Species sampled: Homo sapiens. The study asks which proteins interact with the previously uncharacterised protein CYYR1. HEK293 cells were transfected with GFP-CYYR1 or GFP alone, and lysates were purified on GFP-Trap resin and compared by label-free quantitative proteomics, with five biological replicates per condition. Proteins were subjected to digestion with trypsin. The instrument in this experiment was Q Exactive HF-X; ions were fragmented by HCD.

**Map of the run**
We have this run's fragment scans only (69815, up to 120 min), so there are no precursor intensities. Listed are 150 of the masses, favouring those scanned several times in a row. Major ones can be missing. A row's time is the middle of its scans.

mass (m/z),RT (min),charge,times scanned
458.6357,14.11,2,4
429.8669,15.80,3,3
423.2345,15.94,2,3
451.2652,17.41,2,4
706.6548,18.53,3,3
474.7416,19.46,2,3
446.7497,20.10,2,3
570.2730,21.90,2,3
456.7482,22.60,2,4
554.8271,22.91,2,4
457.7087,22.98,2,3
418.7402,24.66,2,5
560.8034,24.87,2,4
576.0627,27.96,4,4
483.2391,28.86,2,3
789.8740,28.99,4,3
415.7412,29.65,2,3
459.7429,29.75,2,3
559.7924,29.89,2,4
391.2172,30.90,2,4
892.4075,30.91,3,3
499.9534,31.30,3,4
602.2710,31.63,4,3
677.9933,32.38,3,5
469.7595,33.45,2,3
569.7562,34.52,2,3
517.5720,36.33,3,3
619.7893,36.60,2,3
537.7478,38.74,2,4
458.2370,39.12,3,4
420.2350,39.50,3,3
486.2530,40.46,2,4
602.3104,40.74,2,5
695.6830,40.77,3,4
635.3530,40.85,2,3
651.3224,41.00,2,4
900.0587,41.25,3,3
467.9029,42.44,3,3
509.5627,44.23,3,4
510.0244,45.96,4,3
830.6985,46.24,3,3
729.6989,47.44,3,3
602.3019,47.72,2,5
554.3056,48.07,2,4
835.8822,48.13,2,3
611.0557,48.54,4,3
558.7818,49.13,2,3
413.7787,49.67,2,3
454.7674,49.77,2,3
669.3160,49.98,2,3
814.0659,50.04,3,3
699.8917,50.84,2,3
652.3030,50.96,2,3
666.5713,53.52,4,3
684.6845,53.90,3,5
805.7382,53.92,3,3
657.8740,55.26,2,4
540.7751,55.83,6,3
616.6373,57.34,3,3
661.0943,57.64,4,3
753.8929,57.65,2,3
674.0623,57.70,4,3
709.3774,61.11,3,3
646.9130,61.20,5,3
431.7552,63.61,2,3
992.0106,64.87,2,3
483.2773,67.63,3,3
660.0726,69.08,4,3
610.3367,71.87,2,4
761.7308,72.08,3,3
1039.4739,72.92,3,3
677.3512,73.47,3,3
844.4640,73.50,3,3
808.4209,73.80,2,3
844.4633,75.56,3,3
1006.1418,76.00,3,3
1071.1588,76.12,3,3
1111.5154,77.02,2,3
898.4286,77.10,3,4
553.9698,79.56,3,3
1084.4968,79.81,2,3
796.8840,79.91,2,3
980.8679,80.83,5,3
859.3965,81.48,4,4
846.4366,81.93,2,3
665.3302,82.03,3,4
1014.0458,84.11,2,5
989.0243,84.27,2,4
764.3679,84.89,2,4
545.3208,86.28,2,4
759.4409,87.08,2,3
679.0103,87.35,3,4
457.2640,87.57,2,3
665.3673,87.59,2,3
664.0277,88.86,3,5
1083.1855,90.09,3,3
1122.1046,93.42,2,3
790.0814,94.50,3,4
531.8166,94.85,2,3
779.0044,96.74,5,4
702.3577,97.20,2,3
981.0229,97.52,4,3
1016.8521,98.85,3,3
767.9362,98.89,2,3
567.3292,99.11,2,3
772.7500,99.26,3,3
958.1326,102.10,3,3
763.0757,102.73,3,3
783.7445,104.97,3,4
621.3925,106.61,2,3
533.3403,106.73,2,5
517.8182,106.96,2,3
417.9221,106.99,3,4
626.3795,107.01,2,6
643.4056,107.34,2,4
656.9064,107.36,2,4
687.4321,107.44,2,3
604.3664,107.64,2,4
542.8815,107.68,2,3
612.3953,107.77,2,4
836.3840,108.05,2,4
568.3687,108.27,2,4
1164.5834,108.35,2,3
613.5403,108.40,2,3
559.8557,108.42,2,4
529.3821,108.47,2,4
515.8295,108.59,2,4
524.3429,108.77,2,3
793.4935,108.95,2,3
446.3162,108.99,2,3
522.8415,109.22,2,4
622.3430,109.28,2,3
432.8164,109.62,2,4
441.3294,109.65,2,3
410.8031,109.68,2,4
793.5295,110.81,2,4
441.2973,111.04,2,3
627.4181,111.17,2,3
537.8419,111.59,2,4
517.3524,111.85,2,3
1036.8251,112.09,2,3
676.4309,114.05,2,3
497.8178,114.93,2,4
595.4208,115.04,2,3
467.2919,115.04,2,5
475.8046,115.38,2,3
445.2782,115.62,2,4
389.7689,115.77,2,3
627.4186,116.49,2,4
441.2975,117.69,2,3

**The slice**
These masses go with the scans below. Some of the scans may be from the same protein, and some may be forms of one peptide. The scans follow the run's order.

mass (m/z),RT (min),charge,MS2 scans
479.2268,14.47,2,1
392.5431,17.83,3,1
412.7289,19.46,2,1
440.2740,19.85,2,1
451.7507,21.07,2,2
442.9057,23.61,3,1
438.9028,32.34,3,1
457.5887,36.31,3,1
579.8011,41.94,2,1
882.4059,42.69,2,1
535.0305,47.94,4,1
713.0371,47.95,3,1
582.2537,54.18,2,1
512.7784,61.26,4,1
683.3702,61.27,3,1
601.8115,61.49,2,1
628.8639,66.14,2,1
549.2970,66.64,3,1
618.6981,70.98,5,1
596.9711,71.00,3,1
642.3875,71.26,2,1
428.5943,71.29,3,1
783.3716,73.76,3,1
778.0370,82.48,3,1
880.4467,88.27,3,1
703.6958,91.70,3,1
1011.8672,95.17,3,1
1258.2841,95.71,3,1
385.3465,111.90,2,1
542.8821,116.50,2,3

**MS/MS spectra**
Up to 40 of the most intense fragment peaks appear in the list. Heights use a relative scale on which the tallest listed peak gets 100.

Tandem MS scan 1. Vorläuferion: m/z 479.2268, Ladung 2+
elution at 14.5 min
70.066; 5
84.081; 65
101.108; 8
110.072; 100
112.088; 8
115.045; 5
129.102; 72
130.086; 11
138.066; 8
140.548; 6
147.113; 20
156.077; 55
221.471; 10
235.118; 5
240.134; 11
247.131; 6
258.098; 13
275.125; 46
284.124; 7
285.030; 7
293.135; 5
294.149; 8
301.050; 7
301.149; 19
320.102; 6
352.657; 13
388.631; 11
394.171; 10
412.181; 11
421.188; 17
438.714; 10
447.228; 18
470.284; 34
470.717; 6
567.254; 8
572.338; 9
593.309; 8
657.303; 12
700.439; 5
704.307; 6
Fragment ions:
ion	m/z
H immonium	110.07
y1-H2O	129.10
K-NH3 immonium	84.08
y1	147.11
b3	301.15
parent-CH4SO(2+)	447.23
y5	657.30
y1-NH3	130.09
y2	294.15
y5-CH4SO	593.31
a1	101.11
b3-NH3	284.12
parent-NH3(2+)	470.72
P immonium	70.07
Top hit: KGDPHEM(+15.99)K, 0.90

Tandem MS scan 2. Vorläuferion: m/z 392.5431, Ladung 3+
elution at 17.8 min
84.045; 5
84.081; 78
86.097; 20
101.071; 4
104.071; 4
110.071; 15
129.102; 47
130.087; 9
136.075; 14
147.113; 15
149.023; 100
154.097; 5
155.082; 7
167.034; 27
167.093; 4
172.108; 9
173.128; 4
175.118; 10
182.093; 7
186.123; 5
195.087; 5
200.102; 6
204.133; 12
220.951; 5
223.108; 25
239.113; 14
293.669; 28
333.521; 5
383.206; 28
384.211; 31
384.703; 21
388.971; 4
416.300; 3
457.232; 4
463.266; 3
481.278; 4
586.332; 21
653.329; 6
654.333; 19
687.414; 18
Fragment ions:
ion	m/z
K-NH3 immonium	84.08
y1-H2O	129.10
a2	223.11
L/I immonium	86.10
y6	687.41
y1	147.11
H immonium	110.07
Y immonium	136.08
y1-NH3	130.09
y3	416.30
y8(2+)	463.27
Top hit: SYTHPSSLRK, 0.90

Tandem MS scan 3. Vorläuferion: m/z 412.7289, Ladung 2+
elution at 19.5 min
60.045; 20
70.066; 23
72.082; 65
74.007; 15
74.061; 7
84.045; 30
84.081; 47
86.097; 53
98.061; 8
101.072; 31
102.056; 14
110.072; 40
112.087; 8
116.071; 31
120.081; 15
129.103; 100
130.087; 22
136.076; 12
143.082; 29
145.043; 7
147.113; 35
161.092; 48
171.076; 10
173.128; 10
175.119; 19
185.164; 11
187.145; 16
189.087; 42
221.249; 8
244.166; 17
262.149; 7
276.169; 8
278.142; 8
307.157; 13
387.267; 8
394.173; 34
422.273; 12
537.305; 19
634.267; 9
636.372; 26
Fragment ions:
ion	m/z
y1-H2O	129.10
V immonium	72.08
a2	161.09
K-NH3 immonium	84.08
b2	189.09
y1	147.11
y5	636.37
y1-NH3	130.09
a1	60.05
y4	537.31
F immonium	120.08
y3	422.27
b2-H2O	171.08
T immonium	74.06
Top hit: STVDFKK, 0.98

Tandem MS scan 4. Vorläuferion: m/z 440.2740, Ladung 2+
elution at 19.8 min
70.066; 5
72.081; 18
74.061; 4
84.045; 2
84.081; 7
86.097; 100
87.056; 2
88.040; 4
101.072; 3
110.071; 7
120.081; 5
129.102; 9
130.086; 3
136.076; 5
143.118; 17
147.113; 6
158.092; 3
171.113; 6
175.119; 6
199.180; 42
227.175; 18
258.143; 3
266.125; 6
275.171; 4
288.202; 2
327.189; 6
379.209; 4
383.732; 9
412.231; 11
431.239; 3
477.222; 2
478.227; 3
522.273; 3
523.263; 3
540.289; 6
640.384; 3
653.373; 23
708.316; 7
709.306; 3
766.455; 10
Fragment ions:
ion	m/z
L/I immonium	86.10
a2	199.18
y5	653.37
b2	227.18
y3	412.23
y6	766.46
y6(2+)	383.73
y1-H2O	129.10
K-NH3 immonium	84.08
H immonium	110.07
int. QH	266.13
y4	540.29
y1	147.11
y5(2+)	327.19
y2	275.17
int. IQH	379.21
y4-NH3	523.26
y1-NH3	130.09
y2-NH3	258.14
Q immonium	101.07
Q-NH3 immonium	84.05
Top hit: ILIQHQK, 0.99

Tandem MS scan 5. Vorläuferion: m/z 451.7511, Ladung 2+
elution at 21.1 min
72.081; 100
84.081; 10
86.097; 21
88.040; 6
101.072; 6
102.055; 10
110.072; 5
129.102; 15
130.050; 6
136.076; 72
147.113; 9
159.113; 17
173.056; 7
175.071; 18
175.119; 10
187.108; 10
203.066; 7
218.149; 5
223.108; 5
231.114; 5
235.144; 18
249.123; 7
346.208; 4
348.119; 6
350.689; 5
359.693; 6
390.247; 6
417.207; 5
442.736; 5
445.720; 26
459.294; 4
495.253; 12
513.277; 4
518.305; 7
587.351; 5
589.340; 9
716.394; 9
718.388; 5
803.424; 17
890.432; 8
Fragment ions:
ion	m/z
V immonium	72.08
L/I immonium	86.10
y7	803.42
a2	159.11
y1-H2O	129.10
b2	187.11
E immonium	102.06
K-NH3 immonium	84.08
y6	716.39
y1	147.11
Q immonium	101.07
y2	218.15
y5	587.35
y4	459.29
y3	346.21
Top hit: VSEQLQAK, 0.99

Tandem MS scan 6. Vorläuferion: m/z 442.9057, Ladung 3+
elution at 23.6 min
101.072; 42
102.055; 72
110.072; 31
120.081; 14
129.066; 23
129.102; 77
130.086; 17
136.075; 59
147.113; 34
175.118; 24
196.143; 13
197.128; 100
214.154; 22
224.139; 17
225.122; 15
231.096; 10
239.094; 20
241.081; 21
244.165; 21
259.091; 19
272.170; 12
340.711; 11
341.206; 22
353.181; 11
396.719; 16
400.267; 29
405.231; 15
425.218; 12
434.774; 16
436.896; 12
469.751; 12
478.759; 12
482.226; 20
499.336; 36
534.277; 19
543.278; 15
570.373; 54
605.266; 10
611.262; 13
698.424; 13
Fragment ions:
ion	m/z
y1-H2O	129.10
E immonium	102.06
y5	570.37
a1	101.07
y4	499.34
y1	147.11
y3	400.27
a2	214.15
y6-NH3(2+)	341.21
y2	244.17
int. EE-H2O	241.08
b4-H2O	482.23
y9-H2O(2+)	534.28
int. EE	259.09
b2-H2O	224.14
y1-NH3	130.09
b2-NH3	225.12
y7-H2O(2+)	405.23
y9(2+)	543.28
b5-H2O	611.26
y6	698.42
y8-H2O(2+)	469.75
y8(2+)	478.76
parent-H2O(3+)	436.90
b3-H2O	353.18
int. EE-CO	231.10
Top hit: QLEEEQAVRPK, 0.99

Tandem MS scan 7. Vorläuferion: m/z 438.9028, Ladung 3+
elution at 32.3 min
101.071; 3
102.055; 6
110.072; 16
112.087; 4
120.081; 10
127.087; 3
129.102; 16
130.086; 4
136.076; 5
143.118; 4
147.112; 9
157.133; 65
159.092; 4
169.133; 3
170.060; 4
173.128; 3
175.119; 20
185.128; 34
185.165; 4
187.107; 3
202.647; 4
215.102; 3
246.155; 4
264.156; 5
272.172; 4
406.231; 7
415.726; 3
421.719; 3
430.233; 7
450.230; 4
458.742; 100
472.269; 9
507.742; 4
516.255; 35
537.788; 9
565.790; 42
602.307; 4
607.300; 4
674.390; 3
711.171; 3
Fragment ions:
ion	m/z
y8(2+)	458.74
a2	157.13
y10(2+)	565.79
y9(2+)	516.26
b2	185.13
y1	175.12
y7(2+)	430.23
y9-NH3(2+)	507.74
y8-NH3(2+)	450.23
R-NH3 immonium	112.09
int. VD	215.10
y7-NH3(2+)	421.72
int. VD-CO	187.11
Q immonium	101.07
Top hit: ALVDGPCTQVRR, 0.90

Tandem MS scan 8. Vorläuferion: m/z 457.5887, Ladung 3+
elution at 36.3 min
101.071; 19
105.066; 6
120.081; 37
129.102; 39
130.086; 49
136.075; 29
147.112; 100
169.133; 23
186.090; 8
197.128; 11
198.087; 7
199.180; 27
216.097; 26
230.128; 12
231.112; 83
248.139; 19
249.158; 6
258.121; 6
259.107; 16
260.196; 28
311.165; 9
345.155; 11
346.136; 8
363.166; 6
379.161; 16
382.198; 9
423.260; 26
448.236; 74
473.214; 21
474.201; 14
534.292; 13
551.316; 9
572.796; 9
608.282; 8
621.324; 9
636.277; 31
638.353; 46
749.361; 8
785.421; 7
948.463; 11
Fragment ions:
ion	m/z
y1	147.11
y1-NH3	130.09
y1-H2O	129.10
a2	199.18
y8	948.46
y10(2+)	572.80
y10(3+)	382.20
Top hit: LIPVSDINDKEK, 0.90
Probable second peptide in the scan: QFSQYIK/2 at m/z 457.24, with y2 260.20, b3 363.17, y3 423.26, y4 551.32, y5 638.35, y6 785.42

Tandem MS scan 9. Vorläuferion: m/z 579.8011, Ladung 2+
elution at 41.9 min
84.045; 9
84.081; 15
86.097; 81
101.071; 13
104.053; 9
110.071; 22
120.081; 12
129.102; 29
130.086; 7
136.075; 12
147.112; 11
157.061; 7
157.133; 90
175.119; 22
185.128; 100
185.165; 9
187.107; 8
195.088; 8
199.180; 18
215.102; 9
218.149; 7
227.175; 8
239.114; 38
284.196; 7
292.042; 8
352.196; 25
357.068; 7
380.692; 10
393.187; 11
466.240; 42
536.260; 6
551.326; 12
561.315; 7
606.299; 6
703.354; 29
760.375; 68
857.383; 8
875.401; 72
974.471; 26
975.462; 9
Against scan 7, this peptide measures about 156.10 Da lighter. The peaks in common include scan 7's b2 and y1. Moved by the same mass, divided by the ion's charge: scan 7's y8(2+) to 380.69 (y7(2+) here).
Fragment ions:
ion	m/z
b2	185.13
a2	157.13
L/I immonium	86.10
y8	875.40
y7	760.38
y6	703.35
y9	974.47
y1	175.12
Q immonium	101.07
y7(2+)	380.69
int. VD	215.10
Q-NH3 immonium	84.05
int. VD-CO	187.11
b3	284.20
y5	606.30
Top hit: ALVDGPCTQVR, 0.99

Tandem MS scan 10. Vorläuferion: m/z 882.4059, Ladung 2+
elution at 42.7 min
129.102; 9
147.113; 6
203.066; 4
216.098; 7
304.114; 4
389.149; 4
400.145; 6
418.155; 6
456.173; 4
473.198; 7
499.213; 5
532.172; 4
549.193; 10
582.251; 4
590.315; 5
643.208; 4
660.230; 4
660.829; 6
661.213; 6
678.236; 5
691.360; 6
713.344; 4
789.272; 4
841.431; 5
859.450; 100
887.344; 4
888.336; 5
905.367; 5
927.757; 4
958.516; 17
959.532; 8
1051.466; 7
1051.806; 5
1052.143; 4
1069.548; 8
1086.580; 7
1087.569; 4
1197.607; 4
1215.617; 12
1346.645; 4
Fragment ions:
ion	m/z
y8	859.45
y9	958.52
y11	1215.62
b5	549.19
y1-H2O	129.10
y10-NH3	1069.55
int. TN	216.10
y10	1086.58
b4	418.16
b4-H2O	400.15
b6-NH3	661.21
y6	691.36
y1	147.11
b8	905.37
b6	678.24
int. PATND	499.21
b8-NH3	888.34
y5	590.32
y8-H2O	841.43
b5-NH3	532.17
y12	1346.65
b7-NH3	789.27
b2	203.07
b3	304.11
b6-H2O	660.23
y11-H2O	1197.61
b8-H2O	887.34
int. MEQ	389.15
Top hit: SDTNMEQVPATNDTIK, 0.99

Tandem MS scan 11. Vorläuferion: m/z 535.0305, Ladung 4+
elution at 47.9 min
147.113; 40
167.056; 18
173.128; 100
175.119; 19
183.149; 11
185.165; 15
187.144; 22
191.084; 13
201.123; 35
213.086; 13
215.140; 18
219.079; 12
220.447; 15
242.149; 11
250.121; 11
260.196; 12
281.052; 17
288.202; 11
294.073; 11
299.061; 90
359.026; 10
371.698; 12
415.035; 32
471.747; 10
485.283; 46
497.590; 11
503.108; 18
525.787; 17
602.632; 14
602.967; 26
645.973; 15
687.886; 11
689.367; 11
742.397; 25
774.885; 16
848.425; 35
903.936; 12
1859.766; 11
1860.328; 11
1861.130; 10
Fragment ions:
ion	m/z
a2	173.13
y1	147.11
y14(2+)	848.43
b2	201.12
y3(2+)	187.14
y13(2+)	774.89
y15-NH3(2+)	903.94
y2	260.20
Top hit: LSLQFEEDKENSSKEILK, 0.90

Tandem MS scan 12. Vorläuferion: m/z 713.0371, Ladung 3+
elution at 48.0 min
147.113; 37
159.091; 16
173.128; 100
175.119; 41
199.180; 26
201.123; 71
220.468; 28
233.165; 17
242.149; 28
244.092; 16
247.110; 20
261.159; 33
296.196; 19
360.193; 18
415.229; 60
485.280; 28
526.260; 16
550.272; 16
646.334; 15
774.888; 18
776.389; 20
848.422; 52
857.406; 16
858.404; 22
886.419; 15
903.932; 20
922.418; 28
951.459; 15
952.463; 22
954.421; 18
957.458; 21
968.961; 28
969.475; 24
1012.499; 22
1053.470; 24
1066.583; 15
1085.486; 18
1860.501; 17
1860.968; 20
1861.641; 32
Same neutral mass as scan 11, at another charge and at about the same time. Recurring here: that scan's b2, y1, y13(2+) and y14(2+).
Fragment ions:
ion	m/z
a2	173.13
b2	201.12
y14(2+)	848.42
y1	147.11
y17(2+)	1012.50
y15-NH3(2+)	903.93
b3-H2O	296.20
y13(2+)	774.89
y16(3+)	646.33
Top hit: LSLQFEEDKENSSKEILK, 0.90

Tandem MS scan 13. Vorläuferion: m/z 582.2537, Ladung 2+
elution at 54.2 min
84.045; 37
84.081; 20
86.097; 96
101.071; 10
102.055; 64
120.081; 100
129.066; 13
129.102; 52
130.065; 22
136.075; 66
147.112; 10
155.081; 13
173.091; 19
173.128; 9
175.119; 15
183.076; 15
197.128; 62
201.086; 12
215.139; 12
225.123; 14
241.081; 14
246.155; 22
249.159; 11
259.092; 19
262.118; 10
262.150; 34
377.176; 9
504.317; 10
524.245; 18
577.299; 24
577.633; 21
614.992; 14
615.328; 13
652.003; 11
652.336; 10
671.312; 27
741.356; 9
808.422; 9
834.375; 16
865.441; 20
Fragment ions:
ion	m/z
F immonium	120.08
Y immonium	136.08
a1	102.06
E-H2O immonium	84.05
y2	262.15
y5	671.31
a2	173.09
y4	524.25
y6	834.38
y1	175.12
b2-H2O	183.08
b2	201.09
y3	377.18
Top hit: EAEYFFDSR, 0.99

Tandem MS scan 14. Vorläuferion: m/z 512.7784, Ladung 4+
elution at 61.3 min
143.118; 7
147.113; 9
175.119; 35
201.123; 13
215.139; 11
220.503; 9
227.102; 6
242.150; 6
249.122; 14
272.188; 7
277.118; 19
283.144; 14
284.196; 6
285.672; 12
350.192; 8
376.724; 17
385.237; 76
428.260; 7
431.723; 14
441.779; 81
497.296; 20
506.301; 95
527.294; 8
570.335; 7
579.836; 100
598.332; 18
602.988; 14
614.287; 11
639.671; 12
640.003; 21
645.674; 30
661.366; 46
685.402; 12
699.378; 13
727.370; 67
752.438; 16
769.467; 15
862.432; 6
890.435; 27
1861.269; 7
Fragment ions:
ion	m/z
y9(2+)	579.84
y8(2+)	506.30
y7(2+)	441.78
y6(2+)	385.24
b6	727.37
y10(2+)	661.37
y1	175.12
y15(3+)	645.67
b7	890.44
y8-H2O(2+)	497.30
int. FE	277.12
b5	598.33
y6-NH3(2+)	376.72
y6-NH3	752.44
y6	769.47
y14(3+)	602.99
int. FE-CO	249.12
a6	699.38
b4	527.29
y4(2+)	272.19
a5	570.34
b2	242.15
int. PE	227.10
Top hit: LQREAEYFELPELVRR, 0.99

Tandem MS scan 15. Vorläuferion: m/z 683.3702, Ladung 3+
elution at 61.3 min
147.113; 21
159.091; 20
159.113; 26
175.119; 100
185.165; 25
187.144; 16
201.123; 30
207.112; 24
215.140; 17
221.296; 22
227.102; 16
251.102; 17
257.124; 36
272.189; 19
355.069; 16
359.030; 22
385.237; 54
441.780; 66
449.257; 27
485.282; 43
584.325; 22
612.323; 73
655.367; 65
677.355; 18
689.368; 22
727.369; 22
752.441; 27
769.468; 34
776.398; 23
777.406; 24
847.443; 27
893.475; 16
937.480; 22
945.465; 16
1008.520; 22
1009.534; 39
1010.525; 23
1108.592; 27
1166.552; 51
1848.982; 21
Same neutral mass as scan 14, at another charge and at about the same time. The peaks in common include scan 14's b6, y1, y4(2+), y6, y6(2+) and y7(2+).
Fragment ions:
ion	m/z
y1	175.12
y7(2+)	441.78
y6(2+)	385.24
b9	1166.55
y6	769.47
y6-NH3	752.44
b6	727.37
y4(2+)	272.19
parent-H2O(3+)	677.36
Top hit: LQREAEYFELPELVRR, 0.90

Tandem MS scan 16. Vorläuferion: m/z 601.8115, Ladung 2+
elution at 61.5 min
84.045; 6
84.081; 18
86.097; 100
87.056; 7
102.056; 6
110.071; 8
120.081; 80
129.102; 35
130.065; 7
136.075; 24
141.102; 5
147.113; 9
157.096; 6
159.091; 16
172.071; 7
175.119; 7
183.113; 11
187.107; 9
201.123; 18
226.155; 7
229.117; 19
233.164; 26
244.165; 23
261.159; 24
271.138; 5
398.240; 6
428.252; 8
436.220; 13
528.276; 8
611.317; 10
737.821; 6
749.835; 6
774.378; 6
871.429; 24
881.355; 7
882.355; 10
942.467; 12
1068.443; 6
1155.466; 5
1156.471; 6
Fragment ions:
ion	m/z
L/I immonium	86.10
F immonium	120.08
a2	233.16
y7	871.43
Y immonium	136.08
b2	261.16
y7(2+)	436.22
y8	942.47
y5	611.32
y9(2+)	528.28
y1	175.12
y6	774.38
Top hit: FLAPYTTFSR, 0.99

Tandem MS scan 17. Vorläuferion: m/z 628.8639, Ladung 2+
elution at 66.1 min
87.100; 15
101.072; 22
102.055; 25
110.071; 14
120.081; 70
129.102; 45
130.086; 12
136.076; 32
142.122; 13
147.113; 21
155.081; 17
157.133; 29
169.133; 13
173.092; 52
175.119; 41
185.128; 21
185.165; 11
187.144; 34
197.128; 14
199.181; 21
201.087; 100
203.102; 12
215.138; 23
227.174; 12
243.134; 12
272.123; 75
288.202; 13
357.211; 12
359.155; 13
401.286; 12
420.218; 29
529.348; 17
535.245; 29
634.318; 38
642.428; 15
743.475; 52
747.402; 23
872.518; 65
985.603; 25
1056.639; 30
Fragment ions:
ion	m/z
b2	201.09
b3	272.12
y7	872.52
a2	173.09
y6	743.48
y1	175.12
int. TL-CO	187.14
y9	1056.64
int. AL-CO	157.13
E immonium	102.06
y8	985.60
int. TL	215.14
Q immonium	101.07
int. II-CO	199.18
int. AL	185.13
y4	529.35
y5	642.43
int. TL-H2O	197.13
y2	288.20
int. II	227.17
int. LE	243.13
y3	401.29
Top hit: AEALETLQIIR, 0.99
Probable second peptide in the scan: FKNENFEIIIVDTSGR/3 at m/z 628.00, with y4 420.22, y5 535.25, y6 634.32, y7 747.40

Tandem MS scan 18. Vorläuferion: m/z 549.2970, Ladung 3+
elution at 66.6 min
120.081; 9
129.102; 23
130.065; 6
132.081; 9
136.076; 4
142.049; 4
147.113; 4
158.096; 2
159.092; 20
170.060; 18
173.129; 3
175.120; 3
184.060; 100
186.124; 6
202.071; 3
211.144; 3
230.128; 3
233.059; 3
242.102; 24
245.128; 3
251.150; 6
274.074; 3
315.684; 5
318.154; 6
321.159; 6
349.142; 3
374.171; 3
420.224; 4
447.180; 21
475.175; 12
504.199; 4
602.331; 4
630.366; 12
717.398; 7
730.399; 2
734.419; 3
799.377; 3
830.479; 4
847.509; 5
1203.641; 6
Fragment ions:
ion	m/z
y1-H2O	129.10
W immonium	159.09
y6	630.37
F immonium	120.08
y7	717.40
y11	1203.64
y3	321.16
y6(2+)	315.68
y8	830.48
y11(2+)	602.33
y4	420.22
y1	147.11
int. PFE	374.17
a2	230.13
b7-NH3	799.38
y14(2+)	730.40
Top hit: WAGKPFELSPLVCAK, 0.99

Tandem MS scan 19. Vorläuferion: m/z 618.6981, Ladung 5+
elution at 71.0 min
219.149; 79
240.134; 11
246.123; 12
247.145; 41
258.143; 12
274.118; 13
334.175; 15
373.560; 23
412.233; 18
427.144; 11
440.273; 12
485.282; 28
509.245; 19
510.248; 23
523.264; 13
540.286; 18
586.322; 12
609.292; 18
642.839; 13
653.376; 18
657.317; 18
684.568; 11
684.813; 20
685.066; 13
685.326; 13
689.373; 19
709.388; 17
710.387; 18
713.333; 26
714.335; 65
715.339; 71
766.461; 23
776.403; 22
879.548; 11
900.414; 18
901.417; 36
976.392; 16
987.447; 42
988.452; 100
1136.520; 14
Relative to scan 4, the neutral mass is about 2209.92 Da heavier. Shared peaks include that scan's y3, y4, y5 and y6.
Fragment ions:
ion	m/z
y6	766.46
y5	653.38
y3	412.23
y4	540.29
y4-NH3	523.26
y7(2+)	440.27
y2-NH3	258.14
y7	879.55
Top hit: (-17.03)-QLKPWCWYCNRDFDDEKILIQHQK, 0.60

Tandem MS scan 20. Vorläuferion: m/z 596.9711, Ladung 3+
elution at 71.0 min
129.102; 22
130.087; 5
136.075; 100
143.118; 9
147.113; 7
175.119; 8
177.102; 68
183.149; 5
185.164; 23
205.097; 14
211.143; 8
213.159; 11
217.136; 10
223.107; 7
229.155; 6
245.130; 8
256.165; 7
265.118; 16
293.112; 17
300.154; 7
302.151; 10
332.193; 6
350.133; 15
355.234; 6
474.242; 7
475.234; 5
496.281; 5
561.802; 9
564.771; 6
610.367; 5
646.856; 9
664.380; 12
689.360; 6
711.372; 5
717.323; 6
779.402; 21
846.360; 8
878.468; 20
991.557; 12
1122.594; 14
Fragment ions:
ion	m/z
Y immonium	136.08
a2	177.10
int. LV-CO	185.16
y1-H2O	129.10
y7	779.40
y8	878.47
int. YE	293.11
int. YE-CO	265.12
int. YEG	350.13
y10	1122.59
b2	205.10
y9	991.56
y6	664.38
int. LV	213.16
int. IM-CO	217.14
int. GIM	302.15
y10(2+)	561.80
y12(2+)	646.86
int. IM	245.13
int. EGI	300.15
y1	147.11
y3	332.19
y1-NH3	130.09
y9(2+)	496.28
y13(2+)	711.37
Top hit: GFYEGIMLVDGFKGQK, 0.99

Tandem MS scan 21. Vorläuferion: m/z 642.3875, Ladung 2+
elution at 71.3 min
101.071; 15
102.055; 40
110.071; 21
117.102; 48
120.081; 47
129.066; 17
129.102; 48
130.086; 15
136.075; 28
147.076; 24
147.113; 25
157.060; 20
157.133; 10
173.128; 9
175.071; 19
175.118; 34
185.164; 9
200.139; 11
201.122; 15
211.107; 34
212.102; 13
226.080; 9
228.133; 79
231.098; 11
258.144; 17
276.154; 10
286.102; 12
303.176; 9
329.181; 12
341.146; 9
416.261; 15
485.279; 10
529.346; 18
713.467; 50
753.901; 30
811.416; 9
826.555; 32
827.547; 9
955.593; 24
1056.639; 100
Fragment ions:
ion	m/z
y9	1056.64
b2	228.13
y6	713.47
E immonium	102.06
y1	175.12
b2-NH3	211.11
y7	826.56
y8	955.59
y4	529.35
Q immonium	101.07
y3	416.26
b3	329.18
a2	200.14
int. TE	231.10
y2	303.18
Top hit: VQTEIALLLQR, 0.99

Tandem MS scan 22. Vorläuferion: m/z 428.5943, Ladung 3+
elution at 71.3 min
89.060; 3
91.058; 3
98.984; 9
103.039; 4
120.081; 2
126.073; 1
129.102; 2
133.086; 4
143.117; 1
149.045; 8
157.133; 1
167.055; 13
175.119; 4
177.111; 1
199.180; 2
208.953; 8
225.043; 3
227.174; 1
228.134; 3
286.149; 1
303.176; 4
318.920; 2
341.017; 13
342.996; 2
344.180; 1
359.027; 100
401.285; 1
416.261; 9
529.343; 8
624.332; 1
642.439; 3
The same neutral mass as scan 21, at another charge and at about the same time. Recurring here: that scan's b2, y1, y2, y3 and y4.
Fragment ions:
ion	m/z
y3	416.26
y4	529.34
y1	175.12
y2	303.18
b2	228.13
y2-NH3	286.15
b6-H2O	624.33
Top hit: VQTEIALLLQR, 0.99

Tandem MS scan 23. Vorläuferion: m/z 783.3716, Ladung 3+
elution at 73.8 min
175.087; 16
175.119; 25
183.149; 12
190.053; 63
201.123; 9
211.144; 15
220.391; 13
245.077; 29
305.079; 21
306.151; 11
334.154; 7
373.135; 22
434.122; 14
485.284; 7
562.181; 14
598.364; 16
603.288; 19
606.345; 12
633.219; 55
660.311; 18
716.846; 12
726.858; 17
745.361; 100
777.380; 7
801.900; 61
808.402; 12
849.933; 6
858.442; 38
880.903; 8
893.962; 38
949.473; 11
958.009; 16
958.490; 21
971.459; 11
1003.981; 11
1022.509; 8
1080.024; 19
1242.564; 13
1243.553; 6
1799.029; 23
Fragment ions:
ion	m/z
y13(2+)	745.36
b1	190.05
y14(2+)	801.90
b5	633.22
y16(2+)	893.96
y15(2+)	858.44
int. DE	245.08
y1	175.12
int. DEQ	373.14
b2	305.08
y10(2+)	603.29
y19(2+)	1080.02
y11(2+)	660.31
b4	562.18
b3	434.12
y6	808.40
y4	606.35
y12(2+)	716.85
y17-NH3(2+)	949.47
y18(2+)	1022.51
y15-NH3(2+)	849.93
Top hit: (+42.01)-M(+15.99)DEQALLGLNPNADSDFRQR, 0.99

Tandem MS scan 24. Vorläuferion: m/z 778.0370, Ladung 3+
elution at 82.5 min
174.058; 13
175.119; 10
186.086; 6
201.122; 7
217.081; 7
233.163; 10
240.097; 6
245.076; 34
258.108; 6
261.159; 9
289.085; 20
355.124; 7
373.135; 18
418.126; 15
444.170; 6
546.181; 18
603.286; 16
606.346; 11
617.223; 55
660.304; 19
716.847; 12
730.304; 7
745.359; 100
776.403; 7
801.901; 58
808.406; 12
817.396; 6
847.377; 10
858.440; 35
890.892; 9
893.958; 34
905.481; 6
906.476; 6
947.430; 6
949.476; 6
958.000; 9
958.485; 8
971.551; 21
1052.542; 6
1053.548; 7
Relative to scan 23, the neutral mass is about 16.00 Da lighter. Shared peaks include that scan's y6, y10(2+), y11(2+), y12(2+), y13(2+), y14(2+), y15(2+) and y16(2+). Shifted by that mass: scan 23's b3 to 418.13, b4 to 546.18, b5 to 617.22.
Fragment ions:
ion	m/z
y13(2+)	745.36
y14(2+)	801.90
b5	617.22
y15(2+)	858.44
y16(2+)	893.96
int. DE	245.08
b2	289.09
y11(2+)	660.30
b4	546.18
int. DEQ	373.14
y10(2+)	603.29
b3	418.13
b1	174.06
y12(2+)	716.85
y6	808.41
y4	606.35
y1	175.12
y17(2+)	958.00
int. DEQ-H2O	355.12
b6	730.30
int. DE-CO	217.08
int. DEQA	444.17
int. EQ-H2O	240.10
y17-NH3(2+)	949.48
int. EQ	258.11
int. NA	186.09
Top hit: (+42.01)-MDEQALLGLNPNADSDFRQR, 0.99

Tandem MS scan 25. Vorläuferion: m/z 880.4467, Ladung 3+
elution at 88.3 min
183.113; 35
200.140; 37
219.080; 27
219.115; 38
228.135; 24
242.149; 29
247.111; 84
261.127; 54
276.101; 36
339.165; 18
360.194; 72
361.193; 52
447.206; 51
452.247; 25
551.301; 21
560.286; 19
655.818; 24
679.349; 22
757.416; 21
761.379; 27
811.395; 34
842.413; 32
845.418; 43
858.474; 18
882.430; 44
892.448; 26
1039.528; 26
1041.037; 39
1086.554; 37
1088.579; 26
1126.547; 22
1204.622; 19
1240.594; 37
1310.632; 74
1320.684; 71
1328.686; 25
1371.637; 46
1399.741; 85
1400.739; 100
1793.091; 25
Fragment ions: none
Top hit: no reliable match

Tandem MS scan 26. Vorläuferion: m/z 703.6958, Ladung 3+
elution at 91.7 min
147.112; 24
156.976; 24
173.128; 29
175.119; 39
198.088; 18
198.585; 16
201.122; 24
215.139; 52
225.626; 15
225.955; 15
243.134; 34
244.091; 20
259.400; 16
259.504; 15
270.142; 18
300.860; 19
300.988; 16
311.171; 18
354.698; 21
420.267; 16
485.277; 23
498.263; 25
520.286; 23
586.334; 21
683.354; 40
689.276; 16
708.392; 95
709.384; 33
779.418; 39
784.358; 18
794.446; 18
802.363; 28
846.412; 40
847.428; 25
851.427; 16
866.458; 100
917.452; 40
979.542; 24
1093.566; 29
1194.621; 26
Fragment ions:
ion	m/z
y8	866.46
y6	708.39
a2	215.14
y7	779.42
b2	243.13
int. SL-CO	173.13
b7	802.36
y12	1194.62
y4	498.26
int. SL	201.12
y1	147.11
y9	979.54
y6(2+)	354.70
b7-H2O	784.36
b6	689.28
Top hit: ELMGEEILGASLSAPLTSYK, 0.99

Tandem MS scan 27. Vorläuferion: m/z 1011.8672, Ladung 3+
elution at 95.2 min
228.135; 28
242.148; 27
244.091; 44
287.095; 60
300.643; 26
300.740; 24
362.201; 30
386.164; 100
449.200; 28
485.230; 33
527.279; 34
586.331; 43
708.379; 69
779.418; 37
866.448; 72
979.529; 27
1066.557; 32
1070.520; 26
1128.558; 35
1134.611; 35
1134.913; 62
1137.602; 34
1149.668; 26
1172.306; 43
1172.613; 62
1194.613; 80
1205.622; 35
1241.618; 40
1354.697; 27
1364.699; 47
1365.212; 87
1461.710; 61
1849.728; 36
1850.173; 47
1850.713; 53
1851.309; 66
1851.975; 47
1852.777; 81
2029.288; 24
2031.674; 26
Fragment ions:
ion	m/z
b4	386.16
y26-NH3(2+)	1365.21
y12	1194.61
y8	866.45
y6	708.38
b3	287.10
y26-H2O(2+)	1364.70
y7	779.42
y11	1137.60
b5	485.23
y10	1066.56
b13	1354.70
int. LGA	242.15
y9	979.53
Top hit: DNGVVPVVKELM(+15.99)GEEILGASLSAPLTSYK via the M+1 peak, 0.85

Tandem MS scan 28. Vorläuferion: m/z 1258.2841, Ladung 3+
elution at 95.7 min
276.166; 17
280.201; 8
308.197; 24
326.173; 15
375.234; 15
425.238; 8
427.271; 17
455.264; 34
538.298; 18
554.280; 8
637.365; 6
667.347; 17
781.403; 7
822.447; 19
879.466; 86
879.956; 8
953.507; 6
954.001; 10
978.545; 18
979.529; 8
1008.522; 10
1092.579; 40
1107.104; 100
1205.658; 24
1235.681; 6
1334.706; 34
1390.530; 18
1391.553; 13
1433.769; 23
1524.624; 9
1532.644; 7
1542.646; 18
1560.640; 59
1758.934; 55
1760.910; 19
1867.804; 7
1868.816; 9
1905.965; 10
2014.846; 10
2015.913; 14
Fragment ions:
ion	m/z
y20(2+)	1107.10
y8	879.47
b20	1560.64
y16	1758.93
y10	1092.58
int. PPLF	455.26
y12	1334.71
y11	1205.66
int. PPL	308.20
y13	1433.77
y7	822.45
y4	538.30
b20-H2O	1542.65
y9	978.55
y2	276.17
int. PPLFPD	667.35
int. PDI	326.17
y3	375.23
y17(2+) M+1	954.00
int. PDIV	425.24
int. PDIVE	554.28
y5	637.37
y17(2+)	953.51
Top hit: GLPNGGGGGGGSGSSSSSAEPPLFPDIVELNVGGQVYVTR, 0.90

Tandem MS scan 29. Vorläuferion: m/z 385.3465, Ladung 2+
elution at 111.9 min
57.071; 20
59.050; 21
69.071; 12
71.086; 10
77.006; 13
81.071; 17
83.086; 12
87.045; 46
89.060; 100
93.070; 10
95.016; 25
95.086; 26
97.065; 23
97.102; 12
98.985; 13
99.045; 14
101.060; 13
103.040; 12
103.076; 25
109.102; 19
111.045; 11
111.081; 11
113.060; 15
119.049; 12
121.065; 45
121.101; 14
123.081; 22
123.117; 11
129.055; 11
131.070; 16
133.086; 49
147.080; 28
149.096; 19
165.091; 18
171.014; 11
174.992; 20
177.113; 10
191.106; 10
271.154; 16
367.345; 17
Fragment ions: none
Top hit: unassigned

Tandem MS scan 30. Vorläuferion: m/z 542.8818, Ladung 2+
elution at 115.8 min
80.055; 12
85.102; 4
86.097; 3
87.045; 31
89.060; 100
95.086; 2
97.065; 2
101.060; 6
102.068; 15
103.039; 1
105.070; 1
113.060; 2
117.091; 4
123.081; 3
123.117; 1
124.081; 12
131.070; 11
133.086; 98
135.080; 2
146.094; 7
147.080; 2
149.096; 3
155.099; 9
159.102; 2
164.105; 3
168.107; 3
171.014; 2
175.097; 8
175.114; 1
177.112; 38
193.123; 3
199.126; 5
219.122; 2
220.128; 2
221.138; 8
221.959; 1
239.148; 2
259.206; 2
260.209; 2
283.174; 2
Fragment ions: none
Top hit: no peptide assigned

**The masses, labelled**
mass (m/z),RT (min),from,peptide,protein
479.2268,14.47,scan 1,KGDPHEM(+15.99)K,NDUFA10
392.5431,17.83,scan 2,SYTHPSSLRK,ZIC5 (or a close relative)
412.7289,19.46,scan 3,STVDFKK,TUT4 (or a close relative)
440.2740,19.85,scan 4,ILIQHQK,ZNF207
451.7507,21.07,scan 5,VSEQLQAK,CCNB1
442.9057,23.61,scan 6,QLEEEQAVRPK,CCNB1
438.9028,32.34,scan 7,ALVDGPCTQVRR,RPL14
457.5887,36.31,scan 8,LIPVSDINDKEK,PPAT
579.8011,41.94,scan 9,ALVDGPCTQVR,RPL14
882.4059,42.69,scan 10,SDTNMEQVPATNDTIK,MAP3K7
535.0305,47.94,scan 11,LSLQFEEDKENSSKEILK,KIF15
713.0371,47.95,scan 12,LSLQFEEDKENSSKEILK,KIF15
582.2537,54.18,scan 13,EAEYFFDSR,TUT4
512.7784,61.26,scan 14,LQREAEYFELPELVRR,KCTD12
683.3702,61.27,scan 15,LQREAEYFELPELVRR,KCTD12
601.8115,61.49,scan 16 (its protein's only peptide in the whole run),FLAPYTTFSR,PAAF1 (rests on one peptide)
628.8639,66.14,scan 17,AEALETLQIIR,RAD51C
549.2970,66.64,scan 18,WAGKPFELSPLVCAK,ZC3HC1
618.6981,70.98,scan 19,(-17.03)-QLKPWCWYCNRDFDDEKILIQHQK (uncertain),"ZNF207, if the peptide is right"
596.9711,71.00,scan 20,GFYEGIMLVDGFKGQK,LARS1
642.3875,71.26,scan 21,VQTEIALLLQR,MAP3K7
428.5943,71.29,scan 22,VQTEIALLLQR,MAP3K7
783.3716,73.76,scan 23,(+42.01)-M(+15.99)DEQALLGLNPNADSDFRQR,XPOT
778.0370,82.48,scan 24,(+42.01)-MDEQALLGLNPNADSDFRQR,XPOT
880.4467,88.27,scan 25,unknown,-
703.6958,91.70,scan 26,ELMGEEILGASLSAPLTSYK,LARS1
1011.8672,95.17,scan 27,DNGVVPVVKELM(+15.99)GEEILGASLSAPLTSYK via the M+1 peak,LARS1
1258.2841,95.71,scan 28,GLPNGGGGGGGSGSSSSSAEPPLFPDIVELNVGGQVYVTR,KCTD12
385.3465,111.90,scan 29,unknown,-
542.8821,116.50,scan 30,unknown,-

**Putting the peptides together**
- Scans 3 and 13: 2 peptides of Terminal uridylyltransferase 4 (TUT4, Q5TAX3). These scans cover residues 718-724 and 1273-1281 of its 1644 residues. 1 of the peptides could also come from a close relative.
- Scans 5 and 6: 2 peptides of G2/mitotic-specific cyclin-B1 (CCNB1, P14635). These scans cover residues 52-59 and 180-190 of its 433 residues.
- Scans 7 and 9: 2 peptides of Large ribosomal subunit protein eL14 (RPL14, P50914). These scans cover residues 36-47 of its 215 residues.
- Scans 10, 21 and 22: 2 peptides of Mitogen-activated protein kinase kinase kinase 7 (MAP3K7, O43318). These scans cover residues 331-346 and 536-546 of its 606 residues.
- Scans 14, 15 and 28: 2 peptides of BTB/POZ domain-containing protein KCTD12 (KCTD12, Q96CX2). These scans cover residues 9-48 and 113-128 of its 325 residues.
- Scans 20, 26 and 27: 3 peptides of Leucine--tRNA ligase, cytoplasmic (LARS1, Q9P2J5). These scans cover residues 342-370 and 471-486 of its 1176 residues.